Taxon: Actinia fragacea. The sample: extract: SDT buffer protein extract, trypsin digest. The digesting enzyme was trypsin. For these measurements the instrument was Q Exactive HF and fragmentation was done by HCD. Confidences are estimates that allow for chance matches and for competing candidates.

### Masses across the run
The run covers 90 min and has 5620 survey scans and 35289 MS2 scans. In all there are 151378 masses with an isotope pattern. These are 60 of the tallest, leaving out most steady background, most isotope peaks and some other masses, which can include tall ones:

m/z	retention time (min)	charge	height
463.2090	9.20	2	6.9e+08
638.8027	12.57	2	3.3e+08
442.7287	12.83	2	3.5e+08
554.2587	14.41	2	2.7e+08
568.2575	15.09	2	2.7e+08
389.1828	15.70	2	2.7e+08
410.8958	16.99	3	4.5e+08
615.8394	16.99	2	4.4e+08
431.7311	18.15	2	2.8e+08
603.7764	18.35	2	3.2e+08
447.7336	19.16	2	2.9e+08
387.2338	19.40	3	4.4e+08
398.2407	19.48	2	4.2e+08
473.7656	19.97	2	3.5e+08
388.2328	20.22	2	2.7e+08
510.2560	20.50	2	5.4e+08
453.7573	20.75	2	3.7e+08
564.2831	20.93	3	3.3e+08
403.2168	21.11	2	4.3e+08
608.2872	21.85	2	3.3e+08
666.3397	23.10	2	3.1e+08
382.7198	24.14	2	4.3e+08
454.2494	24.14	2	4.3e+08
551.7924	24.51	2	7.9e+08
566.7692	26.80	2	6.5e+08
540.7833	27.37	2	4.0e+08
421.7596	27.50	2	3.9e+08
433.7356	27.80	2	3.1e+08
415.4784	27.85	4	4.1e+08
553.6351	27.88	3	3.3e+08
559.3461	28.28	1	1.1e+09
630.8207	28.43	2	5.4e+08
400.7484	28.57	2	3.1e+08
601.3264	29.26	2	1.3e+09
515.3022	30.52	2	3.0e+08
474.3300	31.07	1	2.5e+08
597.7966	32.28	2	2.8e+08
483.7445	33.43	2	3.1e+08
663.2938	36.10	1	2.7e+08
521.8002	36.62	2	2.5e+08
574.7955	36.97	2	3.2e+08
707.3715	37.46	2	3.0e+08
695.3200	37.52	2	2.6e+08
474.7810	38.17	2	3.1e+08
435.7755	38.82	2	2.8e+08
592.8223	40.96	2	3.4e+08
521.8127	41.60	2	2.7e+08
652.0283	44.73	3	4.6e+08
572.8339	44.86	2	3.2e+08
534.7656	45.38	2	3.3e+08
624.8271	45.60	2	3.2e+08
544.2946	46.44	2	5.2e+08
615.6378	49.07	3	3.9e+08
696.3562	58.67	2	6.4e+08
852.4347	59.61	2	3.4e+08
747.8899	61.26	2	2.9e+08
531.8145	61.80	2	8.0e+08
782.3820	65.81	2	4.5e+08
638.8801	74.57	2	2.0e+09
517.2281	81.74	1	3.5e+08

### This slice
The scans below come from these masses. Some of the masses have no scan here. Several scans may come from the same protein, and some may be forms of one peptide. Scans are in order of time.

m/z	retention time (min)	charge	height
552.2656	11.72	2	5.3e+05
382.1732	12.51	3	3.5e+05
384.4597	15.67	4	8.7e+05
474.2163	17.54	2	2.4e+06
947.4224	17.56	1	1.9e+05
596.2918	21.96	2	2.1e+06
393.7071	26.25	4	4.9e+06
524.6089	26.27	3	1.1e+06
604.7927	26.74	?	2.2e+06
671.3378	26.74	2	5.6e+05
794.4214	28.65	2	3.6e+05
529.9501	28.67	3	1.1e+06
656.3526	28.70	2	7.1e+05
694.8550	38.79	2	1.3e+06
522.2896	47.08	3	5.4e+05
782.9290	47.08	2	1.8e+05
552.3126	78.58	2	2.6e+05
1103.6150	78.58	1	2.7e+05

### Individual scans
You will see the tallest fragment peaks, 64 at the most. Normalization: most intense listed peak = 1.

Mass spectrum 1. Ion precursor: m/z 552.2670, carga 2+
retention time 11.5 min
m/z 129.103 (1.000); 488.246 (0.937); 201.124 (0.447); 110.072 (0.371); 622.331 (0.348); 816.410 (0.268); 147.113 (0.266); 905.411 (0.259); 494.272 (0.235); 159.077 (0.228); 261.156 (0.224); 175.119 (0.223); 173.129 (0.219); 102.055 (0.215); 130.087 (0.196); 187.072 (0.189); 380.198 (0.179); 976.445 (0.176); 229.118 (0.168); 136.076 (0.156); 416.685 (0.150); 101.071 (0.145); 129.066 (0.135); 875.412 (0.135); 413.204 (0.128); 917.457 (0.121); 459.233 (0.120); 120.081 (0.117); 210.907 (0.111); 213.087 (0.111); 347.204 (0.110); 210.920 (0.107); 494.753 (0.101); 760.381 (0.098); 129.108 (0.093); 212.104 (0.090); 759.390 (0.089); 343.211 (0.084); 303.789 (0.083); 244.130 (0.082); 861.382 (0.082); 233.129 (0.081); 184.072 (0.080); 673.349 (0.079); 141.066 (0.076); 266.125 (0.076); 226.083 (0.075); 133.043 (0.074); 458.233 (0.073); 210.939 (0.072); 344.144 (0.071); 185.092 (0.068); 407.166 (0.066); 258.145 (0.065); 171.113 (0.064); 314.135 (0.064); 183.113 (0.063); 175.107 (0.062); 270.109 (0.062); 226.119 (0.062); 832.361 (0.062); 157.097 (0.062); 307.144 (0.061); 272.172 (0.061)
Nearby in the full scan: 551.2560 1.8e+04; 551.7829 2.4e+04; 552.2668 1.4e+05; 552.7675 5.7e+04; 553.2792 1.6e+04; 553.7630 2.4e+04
Assignment: DATGHQFATR
Probability: 0.99
Peaks accounted for: 101.071: Q immonium, 110.072: H immonium, 120.081: F immonium, 159.077: a2, 175.119: y1, 187.072: b2, 270.109: b3-H2O, 347.204: y3, 380.198: y6^2, 459.233: y8^2, 494.272: y4, 494.753: y9^2, 622.331: y5, 759.390: y6, 816.410: y7, 917.457: y8

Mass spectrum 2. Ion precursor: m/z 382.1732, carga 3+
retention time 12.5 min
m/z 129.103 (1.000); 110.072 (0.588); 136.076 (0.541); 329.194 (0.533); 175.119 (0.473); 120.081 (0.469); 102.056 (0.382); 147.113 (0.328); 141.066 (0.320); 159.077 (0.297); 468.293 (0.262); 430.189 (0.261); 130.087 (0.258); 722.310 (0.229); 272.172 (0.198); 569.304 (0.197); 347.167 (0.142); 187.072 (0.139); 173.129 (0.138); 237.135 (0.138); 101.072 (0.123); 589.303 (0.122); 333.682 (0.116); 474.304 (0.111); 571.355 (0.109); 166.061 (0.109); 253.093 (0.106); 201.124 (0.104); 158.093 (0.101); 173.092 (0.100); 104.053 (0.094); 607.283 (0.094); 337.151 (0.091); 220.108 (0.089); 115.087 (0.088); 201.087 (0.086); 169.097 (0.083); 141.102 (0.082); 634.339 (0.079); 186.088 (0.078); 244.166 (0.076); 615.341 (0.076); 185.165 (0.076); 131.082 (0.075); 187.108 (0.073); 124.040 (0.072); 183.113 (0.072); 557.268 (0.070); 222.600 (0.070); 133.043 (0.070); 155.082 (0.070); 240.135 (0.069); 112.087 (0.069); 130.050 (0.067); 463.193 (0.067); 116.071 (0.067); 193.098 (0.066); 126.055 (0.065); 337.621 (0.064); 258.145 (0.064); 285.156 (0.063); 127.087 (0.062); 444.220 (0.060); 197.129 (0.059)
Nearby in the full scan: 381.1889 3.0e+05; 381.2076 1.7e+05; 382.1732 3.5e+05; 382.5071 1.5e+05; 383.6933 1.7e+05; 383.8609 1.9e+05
Assignment: GEVHDYDGPR
Probability: 0.99
Peaks accounted for: 102.056: E immonium, 110.072: H immonium, 112.087: R-NH3 immonium, 136.076: Y immonium, 158.093: y1-NH3, 159.077: a2, 175.119: y1, 187.072: b2, 258.145: a3, 272.172: y2, 329.194: y3, 430.189: y7^2, 444.220: y4, 607.283: y5, 722.310: y6

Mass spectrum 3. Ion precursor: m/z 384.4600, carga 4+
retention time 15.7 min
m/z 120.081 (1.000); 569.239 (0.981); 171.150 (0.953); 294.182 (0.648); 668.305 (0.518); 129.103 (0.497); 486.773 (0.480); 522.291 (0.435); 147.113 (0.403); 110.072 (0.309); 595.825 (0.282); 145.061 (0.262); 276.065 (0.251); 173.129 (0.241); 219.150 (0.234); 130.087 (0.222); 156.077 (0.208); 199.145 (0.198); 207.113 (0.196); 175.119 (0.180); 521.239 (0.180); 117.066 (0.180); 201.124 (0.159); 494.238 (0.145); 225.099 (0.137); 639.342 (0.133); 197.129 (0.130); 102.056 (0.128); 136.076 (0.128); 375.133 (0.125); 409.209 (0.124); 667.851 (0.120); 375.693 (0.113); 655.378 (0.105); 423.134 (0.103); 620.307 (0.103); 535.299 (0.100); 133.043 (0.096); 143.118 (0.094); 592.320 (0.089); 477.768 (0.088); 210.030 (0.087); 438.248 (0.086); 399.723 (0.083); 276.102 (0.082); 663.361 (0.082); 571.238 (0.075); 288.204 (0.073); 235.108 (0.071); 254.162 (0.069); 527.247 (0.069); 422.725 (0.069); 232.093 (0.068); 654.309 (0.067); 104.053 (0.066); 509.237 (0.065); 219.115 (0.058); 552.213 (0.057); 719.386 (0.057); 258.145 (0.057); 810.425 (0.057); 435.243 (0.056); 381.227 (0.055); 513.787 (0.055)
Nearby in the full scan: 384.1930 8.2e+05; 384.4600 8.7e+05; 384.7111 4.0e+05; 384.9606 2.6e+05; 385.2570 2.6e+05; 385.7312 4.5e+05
Assignment: LSGSFAPRPSPGPHK
Probability: 0.99
Peaks accounted for: 110.072: H immonium, 120.081: F immonium, 129.103: y1-H2O, 130.087: y1-NH3, 147.113: y1, 173.129: a2, 201.124: b2, 232.093: internal SGS, 258.145: b3, 381.227: y3, 438.248: y4, 477.768: y9-H2O^2, 486.773: y9^2, 522.291: y10^2, 535.299: y5, 592.320: internal PRPSPG, 595.825: y11^2, 639.342: y12^2, 667.851: y13^2, 719.386: y7

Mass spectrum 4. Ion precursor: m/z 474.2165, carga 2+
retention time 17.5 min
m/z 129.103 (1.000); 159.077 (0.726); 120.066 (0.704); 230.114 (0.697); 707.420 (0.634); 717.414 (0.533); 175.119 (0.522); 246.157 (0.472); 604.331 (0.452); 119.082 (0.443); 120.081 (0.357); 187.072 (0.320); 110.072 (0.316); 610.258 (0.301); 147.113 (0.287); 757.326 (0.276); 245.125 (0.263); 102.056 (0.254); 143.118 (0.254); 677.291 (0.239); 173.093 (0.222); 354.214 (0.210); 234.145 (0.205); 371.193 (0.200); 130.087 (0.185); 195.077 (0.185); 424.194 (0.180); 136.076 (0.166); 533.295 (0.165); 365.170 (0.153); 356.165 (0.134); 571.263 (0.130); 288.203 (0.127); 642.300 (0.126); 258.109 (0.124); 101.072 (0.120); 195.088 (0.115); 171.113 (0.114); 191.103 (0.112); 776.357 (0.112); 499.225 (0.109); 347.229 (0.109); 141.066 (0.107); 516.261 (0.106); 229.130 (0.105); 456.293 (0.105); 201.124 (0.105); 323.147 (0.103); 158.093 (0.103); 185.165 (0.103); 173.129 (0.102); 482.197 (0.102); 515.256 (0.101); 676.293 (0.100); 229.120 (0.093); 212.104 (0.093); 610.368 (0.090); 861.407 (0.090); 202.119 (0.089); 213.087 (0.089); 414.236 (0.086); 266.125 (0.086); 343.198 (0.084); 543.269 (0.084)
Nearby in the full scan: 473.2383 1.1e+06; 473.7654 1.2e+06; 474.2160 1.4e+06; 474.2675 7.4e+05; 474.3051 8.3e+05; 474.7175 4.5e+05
Assignment: DATGHQFAT
Probability: 0.99
Peaks accounted for: 101.072: Q immonium, 102.056: y1-H2O, 110.072: H immonium, 120.066: y1, 120.081: F immonium, 159.077: a2, 173.093: y2-H2O, 187.072: b2, 191.103: y2, 212.104: internal ATG-H2O, 230.114: internal ATG, 323.147: internal GHQ, 424.194: internal TGHQ, 482.197: b5, 610.258: b6, 642.300: y6-H2O, 757.326: b7

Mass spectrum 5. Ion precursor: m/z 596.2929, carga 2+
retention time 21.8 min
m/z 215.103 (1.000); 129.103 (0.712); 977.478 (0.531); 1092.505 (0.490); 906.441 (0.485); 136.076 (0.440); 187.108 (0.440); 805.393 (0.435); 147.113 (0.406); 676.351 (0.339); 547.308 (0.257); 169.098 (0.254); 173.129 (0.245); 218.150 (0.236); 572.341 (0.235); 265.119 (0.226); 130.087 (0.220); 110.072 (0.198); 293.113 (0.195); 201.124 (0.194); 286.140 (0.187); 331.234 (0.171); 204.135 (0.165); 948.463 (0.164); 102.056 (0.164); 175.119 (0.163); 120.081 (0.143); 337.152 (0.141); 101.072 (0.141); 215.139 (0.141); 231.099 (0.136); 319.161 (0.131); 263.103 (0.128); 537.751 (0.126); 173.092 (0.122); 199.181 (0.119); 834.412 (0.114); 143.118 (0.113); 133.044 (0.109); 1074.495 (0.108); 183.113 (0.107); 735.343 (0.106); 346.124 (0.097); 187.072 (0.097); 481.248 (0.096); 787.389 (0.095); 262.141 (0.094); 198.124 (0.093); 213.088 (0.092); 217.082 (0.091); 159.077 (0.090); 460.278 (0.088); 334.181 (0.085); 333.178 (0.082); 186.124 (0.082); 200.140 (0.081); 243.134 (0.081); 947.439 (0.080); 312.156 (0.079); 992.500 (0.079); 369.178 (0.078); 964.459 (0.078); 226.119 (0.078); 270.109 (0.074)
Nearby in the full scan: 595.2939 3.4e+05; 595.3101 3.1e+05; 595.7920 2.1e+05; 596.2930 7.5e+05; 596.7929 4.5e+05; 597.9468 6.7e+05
Assignment: VDATEESELAK
Probability: 0.99
Peaks accounted for: 102.056: E immonium, 129.103: y1-H2O, 130.087: y1-NH3, 147.113: y1, 159.077: internal DA-CO, 173.092: internal AT, 187.072: internal DA, 187.108: a2, 200.140: y2-H2O, 201.124: y2-NH3, 213.088: internal TE-H2O, 215.103: b2, 215.139: internal EL-CO, 217.082: internal ES, 218.150: y2, 231.099: internal TE, 243.134: internal EL, 286.140: b3, 331.234: y3, 346.124: internal EES, 369.178: b4-H2O, 460.278: y4, 537.751: y10-H2O^2, 547.308: y5, 676.351: y6, 787.389: y7-H2O, 805.393: y7, 906.441: y8, 977.478: y9, 1074.495: y10-H2O, 1092.505: y10

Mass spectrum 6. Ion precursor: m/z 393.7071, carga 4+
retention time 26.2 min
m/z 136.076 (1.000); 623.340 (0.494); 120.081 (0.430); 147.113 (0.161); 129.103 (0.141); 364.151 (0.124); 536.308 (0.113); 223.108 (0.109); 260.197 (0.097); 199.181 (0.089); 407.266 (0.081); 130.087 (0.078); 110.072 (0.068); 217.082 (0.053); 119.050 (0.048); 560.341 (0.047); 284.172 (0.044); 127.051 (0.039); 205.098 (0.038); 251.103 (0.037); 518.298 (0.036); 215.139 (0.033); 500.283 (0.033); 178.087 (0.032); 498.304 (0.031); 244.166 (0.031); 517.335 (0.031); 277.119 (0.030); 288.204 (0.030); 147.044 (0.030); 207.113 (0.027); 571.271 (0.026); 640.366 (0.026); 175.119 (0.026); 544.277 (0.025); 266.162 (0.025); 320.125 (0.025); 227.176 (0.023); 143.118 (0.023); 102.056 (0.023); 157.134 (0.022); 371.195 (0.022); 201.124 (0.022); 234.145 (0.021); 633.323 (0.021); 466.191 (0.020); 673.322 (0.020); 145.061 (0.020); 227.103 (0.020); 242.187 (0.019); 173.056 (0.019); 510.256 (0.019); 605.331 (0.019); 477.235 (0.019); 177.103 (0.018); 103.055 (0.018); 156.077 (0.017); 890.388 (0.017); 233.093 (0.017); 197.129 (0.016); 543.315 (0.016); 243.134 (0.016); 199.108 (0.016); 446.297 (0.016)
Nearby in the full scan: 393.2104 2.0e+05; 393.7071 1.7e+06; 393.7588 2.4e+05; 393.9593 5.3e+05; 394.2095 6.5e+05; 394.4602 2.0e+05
Assignment: FGDPEKTDLATIHK
Probability: 0.90
Peaks accounted for: 102.056: E immonium, 110.072: H immonium, 120.081: F immonium, 129.103: y1-H2O, 130.087: y1-NH3, 147.113: y1, 177.103: a2, 205.098: b2, 266.162: y2-H2O, 284.172: y2, 320.125: b3, 498.304: y4, 571.271: internal PEKTD, 890.388: b8

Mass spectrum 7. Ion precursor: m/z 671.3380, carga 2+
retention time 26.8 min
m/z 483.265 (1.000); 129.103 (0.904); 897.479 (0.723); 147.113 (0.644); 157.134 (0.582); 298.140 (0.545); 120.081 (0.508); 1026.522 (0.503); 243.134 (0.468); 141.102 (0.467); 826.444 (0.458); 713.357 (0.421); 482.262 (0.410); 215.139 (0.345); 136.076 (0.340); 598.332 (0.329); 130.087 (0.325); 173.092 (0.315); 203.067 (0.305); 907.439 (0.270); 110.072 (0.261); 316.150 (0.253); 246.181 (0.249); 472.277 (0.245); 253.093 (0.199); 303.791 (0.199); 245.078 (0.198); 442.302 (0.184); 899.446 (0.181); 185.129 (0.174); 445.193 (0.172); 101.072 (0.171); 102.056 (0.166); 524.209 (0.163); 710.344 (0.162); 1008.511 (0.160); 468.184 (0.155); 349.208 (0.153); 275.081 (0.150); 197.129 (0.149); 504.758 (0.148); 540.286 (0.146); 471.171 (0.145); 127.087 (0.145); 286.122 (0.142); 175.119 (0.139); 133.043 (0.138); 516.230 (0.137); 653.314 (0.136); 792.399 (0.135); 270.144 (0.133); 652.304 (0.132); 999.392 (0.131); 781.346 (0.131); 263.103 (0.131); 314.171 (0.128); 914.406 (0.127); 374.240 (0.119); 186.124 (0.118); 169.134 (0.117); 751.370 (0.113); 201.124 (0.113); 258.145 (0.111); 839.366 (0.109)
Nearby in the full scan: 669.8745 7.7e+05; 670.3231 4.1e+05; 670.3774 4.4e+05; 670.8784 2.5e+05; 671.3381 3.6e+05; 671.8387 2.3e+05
Assignment: DSLEALDSHQVK
Probability: 0.99
Peaks accounted for: 101.072: Q immonium, 102.056: E immonium, 110.072: H immonium, 129.103: y1-H2O, 130.087: y1-NH3, 147.113: y1, 203.067: b2, 246.181: y2, 298.140: b3-H2O, 314.171: internal LEA, 316.150: b3, 374.240: y3, 445.193: b4, 468.184: internal DSHQ, 504.758: y9-H2O^2, 516.230: b5, 598.332: y5, 713.357: y6, 826.444: y7, 897.479: y8, 1008.511: y9-H2O, 1026.522: y9

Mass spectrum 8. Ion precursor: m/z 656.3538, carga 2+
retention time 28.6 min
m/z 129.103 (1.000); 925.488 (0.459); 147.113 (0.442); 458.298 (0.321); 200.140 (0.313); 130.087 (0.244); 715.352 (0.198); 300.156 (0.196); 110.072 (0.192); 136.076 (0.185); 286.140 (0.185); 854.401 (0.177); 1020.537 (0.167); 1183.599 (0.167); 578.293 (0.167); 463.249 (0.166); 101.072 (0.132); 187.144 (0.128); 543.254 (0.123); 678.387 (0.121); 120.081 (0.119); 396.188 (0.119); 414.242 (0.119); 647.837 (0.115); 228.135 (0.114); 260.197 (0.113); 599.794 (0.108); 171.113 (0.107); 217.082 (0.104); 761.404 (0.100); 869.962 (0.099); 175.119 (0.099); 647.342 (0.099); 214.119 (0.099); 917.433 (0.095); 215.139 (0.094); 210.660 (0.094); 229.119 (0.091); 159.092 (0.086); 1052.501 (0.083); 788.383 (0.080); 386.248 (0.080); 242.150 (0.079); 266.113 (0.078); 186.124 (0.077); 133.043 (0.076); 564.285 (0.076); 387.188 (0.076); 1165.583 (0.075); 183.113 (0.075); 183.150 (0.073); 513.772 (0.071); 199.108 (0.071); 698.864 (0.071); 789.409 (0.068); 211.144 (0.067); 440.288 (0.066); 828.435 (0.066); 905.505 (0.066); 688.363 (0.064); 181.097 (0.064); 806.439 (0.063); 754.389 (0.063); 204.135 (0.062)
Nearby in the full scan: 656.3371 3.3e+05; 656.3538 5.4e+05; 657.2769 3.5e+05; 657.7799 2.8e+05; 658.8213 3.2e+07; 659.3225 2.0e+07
Assignment: KYDVQGYPTLK
Probability: 0.99
Peaks accounted for: 101.072: Q immonium, 129.103: y1-H2O, 130.087: y1-NH3, 136.076: Y immonium, 147.113: y1, 260.197: y2, 440.288: y4-H2O, 458.298: y4, 647.342: precursor-H2O^2, 647.837: precursor-NH3^2, 678.387: y6, 789.409: y7-NH3, 806.439: y7, 854.401: b7, 905.505: y8, 1020.537: y9, 1052.501: b9, 1165.583: b10, 1183.599: y10
Apparently also in the isolation window: LGDTPLHSASWK [z=2] - 171.113: b2, 286.140: b3, 387.188: b4, 578.293: y5, 715.352: y6, 828.435: y7, 925.488: y8

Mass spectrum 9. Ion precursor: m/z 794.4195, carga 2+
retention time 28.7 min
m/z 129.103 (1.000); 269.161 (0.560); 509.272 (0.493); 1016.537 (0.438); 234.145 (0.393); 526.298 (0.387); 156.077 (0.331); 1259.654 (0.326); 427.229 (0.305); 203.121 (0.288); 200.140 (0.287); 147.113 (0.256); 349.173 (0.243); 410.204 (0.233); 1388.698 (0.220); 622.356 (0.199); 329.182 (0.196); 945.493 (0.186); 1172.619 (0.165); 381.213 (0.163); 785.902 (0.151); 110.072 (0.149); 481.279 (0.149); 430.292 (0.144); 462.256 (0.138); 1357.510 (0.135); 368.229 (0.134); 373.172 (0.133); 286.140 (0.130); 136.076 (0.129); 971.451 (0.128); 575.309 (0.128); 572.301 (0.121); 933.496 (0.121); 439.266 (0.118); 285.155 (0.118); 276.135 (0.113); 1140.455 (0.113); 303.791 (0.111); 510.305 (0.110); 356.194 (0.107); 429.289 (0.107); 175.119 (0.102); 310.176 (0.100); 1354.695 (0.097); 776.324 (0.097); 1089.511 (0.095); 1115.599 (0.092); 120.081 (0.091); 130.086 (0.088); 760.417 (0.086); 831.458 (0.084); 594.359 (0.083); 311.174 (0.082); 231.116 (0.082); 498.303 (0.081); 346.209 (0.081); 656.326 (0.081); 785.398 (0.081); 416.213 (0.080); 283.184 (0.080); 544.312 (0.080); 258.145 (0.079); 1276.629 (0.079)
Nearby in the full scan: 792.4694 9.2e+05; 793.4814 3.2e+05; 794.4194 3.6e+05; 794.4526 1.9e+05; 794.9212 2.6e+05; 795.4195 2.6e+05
Assignment: AKESGVANAANLIDSK
Probability: 0.99
Peaks accounted for: 129.103: y1-H2O, 130.086: y1-NH3, 147.113: y1, 200.140: b2, 234.145: y2, 285.155: internal VAN, 311.174: b3-H2O, 329.182: b3, 349.173: y3, 356.194: internal VANA, 373.172: internal ESGV, 416.213: b4, 462.256: y4, 544.312: a6, 572.301: b6, 760.417: y7, 785.902: precursor-NH3^2, 831.458: y8, 945.493: y9, 1016.537: y10, 1115.599: y11, 1172.619: y12, 1259.654: y13, 1354.695: b14, 1388.698: y14

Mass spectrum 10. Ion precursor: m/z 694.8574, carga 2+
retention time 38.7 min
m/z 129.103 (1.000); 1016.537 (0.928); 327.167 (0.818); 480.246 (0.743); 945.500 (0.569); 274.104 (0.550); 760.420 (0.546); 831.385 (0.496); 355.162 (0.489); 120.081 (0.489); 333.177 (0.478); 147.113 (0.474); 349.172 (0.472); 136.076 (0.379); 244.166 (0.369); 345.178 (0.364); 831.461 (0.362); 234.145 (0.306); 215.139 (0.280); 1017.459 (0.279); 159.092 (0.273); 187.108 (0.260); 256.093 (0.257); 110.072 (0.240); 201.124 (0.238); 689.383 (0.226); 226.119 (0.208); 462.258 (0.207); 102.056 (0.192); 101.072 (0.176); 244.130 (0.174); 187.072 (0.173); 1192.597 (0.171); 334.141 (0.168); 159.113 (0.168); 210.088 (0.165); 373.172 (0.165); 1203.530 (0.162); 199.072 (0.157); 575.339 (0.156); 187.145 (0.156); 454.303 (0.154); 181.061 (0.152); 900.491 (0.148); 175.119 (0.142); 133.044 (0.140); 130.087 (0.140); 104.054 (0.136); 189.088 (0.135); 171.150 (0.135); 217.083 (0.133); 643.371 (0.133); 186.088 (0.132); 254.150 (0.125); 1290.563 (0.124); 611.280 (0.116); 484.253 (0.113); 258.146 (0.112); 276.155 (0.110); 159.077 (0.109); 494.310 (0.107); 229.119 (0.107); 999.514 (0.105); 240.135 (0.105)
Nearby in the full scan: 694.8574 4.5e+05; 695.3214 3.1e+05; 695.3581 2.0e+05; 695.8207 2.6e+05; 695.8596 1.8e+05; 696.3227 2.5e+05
Against scan 9, the neutral mass is about 199.12 Da lighter. Shared peaks include that scan's y1, y2, y3, y4, y7, y8, y9 and y10. Shifted by that mass: scan 9's b4 to 217.083 (b2 here), b6 to 373.172 (b4 here).
Assignment: ESGVANAANLIDSK
Probability: 0.99
Peaks accounted for: 102.056: a1, 129.103: y1-H2O, 130.087: y1-NH3, 147.113: y1, 189.088: a2, 199.072: b2-H2O, 217.083: b2, 226.119: internal SGV-H2O, 234.145: y2, 244.130: internal SGV, 256.093: b3-H2O, 274.104: b3, 345.178: a4, 349.172: y3, 355.162: b4-H2O, 373.172: b4, 462.258: y4, 575.339: y5, 611.280: b7-H2O, 689.383: y6, 760.420: y7, 831.461: y8, 945.500: y9, 999.514: y10-NH3, 1016.537: y10

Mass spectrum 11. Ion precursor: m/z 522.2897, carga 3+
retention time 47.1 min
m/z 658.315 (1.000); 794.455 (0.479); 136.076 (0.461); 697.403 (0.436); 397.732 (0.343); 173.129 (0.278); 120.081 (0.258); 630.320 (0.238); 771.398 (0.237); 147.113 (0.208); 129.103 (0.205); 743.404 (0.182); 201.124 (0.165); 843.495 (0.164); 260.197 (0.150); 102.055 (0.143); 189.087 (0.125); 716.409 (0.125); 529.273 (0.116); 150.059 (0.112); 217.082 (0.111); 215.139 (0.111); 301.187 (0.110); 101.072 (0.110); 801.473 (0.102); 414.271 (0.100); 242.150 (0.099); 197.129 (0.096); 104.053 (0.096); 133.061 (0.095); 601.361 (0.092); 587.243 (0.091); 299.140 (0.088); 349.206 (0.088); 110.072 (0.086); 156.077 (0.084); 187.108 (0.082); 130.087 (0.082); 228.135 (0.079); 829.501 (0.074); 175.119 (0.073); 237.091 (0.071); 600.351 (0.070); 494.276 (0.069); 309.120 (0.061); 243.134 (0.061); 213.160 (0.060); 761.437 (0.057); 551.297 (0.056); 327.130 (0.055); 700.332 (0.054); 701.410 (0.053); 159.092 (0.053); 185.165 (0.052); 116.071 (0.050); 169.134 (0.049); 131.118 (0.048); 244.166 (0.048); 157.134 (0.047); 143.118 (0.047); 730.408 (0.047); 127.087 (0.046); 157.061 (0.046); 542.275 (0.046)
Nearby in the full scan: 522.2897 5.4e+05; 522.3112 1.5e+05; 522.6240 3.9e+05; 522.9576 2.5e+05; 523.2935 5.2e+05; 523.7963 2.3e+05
Assignment: REVSGELPPWLGPK
Probability: 0.99
Peaks accounted for: 102.055: E immonium, 129.103: y1-H2O, 130.087: y1-NH3, 147.113: y1, 159.092: W immonium, 244.166: y2, 301.187: y3, 349.206: y6^2, 397.732: y7^2, 414.271: y4, 494.276: internal LPPW, 529.273: b5, 551.297: internal PPWLG, 600.351: y5, 630.320: a6, 658.315: b6, 697.403: y6, 743.404: a7, 771.398: b7, 794.455: y7

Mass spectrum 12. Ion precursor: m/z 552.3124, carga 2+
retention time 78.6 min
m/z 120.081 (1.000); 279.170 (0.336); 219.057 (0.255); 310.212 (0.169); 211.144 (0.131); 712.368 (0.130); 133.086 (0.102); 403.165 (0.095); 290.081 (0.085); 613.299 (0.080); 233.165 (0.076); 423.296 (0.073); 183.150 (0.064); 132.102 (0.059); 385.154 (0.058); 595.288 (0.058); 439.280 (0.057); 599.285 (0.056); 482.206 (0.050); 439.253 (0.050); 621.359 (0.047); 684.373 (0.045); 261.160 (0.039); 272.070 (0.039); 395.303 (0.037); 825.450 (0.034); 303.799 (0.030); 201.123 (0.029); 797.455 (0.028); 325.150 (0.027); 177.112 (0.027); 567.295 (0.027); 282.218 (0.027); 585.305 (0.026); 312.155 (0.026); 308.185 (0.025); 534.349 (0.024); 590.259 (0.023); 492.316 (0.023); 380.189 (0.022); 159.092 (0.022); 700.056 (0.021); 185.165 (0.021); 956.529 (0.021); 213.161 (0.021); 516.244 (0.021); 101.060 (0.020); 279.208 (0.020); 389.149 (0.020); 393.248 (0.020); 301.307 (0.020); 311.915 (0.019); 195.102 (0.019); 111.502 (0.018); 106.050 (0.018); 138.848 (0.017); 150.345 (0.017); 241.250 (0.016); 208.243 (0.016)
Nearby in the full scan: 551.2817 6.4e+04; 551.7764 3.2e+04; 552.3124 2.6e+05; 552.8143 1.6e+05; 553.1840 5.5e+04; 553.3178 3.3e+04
Assignment: EC[+57.0215]LPLVIFL
Probability: 0.99
Peaks accounted for: 120.081: F immonium, 132.102: y1, 183.150: internal LP-CO, 185.165: internal LV-CO, 211.144: internal LP, 213.161: internal LV, 261.160: y2-H2O, 272.070: b2-H2O, 279.170: y2, 290.081: b2, 310.212: internal PLV, 385.154: b3-H2O, 403.165: b3, 423.296: internal LPLV, 482.206: b4-H2O, 585.305: a5, 595.288: b5-H2O, 613.299: b5, 684.373: a6, 712.368: b6, 797.455: a7, 825.450: b7

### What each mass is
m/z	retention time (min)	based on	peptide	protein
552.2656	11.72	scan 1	DATGHQFATR	40S ribosomal protein S4 (A0A6P8HDA6)
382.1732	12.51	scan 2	GEVHDYDGPR	Protein disulfide-isomerase (A0A6P8IJX6)
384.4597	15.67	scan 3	LSGSFAPRPSPGPHK	40S ribosomal protein S4 (A0A6P8HDA6)
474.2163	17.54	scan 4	DATGHQFAT	40S ribosomal protein S4 (A0A6P8HDA6)
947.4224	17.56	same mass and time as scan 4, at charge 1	DATGHQFAT	40S ribosomal protein S4 (A0A6P8HDA6)
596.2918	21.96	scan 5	VDATEESELAK	Protein disulfide-isomerase (A0A6P8IJX6)
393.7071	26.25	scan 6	FGDPEKTDLATIHK	Uncharacterized protein LOC116303982 (A0A6P8IRA4)
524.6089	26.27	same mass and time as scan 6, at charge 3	FGDPEKTDLATIHK	Uncharacterized protein LOC116303982 (A0A6P8IRA4)
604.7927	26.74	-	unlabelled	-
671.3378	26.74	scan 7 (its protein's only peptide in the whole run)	DSLEALDSHQVK	CUE domain-containing protein 1-like (A0A6P8HLN6) (rests on one peptide)
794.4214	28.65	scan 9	AKESGVANAANLIDSK	Uncharacterized protein LOC116303982 (A0A6P8IRA4)
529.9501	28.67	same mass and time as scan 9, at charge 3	AKESGVANAANLIDSK	Uncharacterized protein LOC116303982 (A0A6P8IRA4)
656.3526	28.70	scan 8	KYDVQGYPTLK	Protein disulfide-isomerase (A0A6P8IJX6)
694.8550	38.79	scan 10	ESGVANAANLIDSK	Uncharacterized protein LOC116303982 (A0A6P8IRA4)
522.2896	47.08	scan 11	REVSGELPPWLGPK	Uncharacterized protein LOC116303982 (A0A6P8IRA4)
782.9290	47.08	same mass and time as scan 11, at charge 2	REVSGELPPWLGPK	Uncharacterized protein LOC116303982 (A0A6P8IRA4)
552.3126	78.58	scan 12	EC[+57.0215]LPLVIFL	40S ribosomal protein S4 (A0A6P8HDA6)
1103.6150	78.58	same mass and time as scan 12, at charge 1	EC[+57.0215]LPLVIFL	40S ribosomal protein S4 (A0A6P8HDA6)

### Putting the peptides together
- Scans 1, 3, 4 and 12: 4 peptides of 40S ribosomal protein S4 (LOC116290685, A0A6P8HDA6, Actinia tenebrosa). These scans cover residues 51-65, 68-76 and 240-249 of its 290 residues.
- Scans 2, 5 and 8: 3 peptides of Protein disulfide-isomerase (LOC116301764, A0A6P8IJX6, Actinia tenebrosa). These scans cover residues 144-153 and 233-254 of its 641 residues.
- Scans 6, 9, 10 and 11: 4 peptides of Uncharacterized protein LOC116303982 (LOC116303982, A0A6P8IRA4, Actinia tenebrosa). These scans cover residues 65-78, 85-98 and 101-116 of its 193 residues.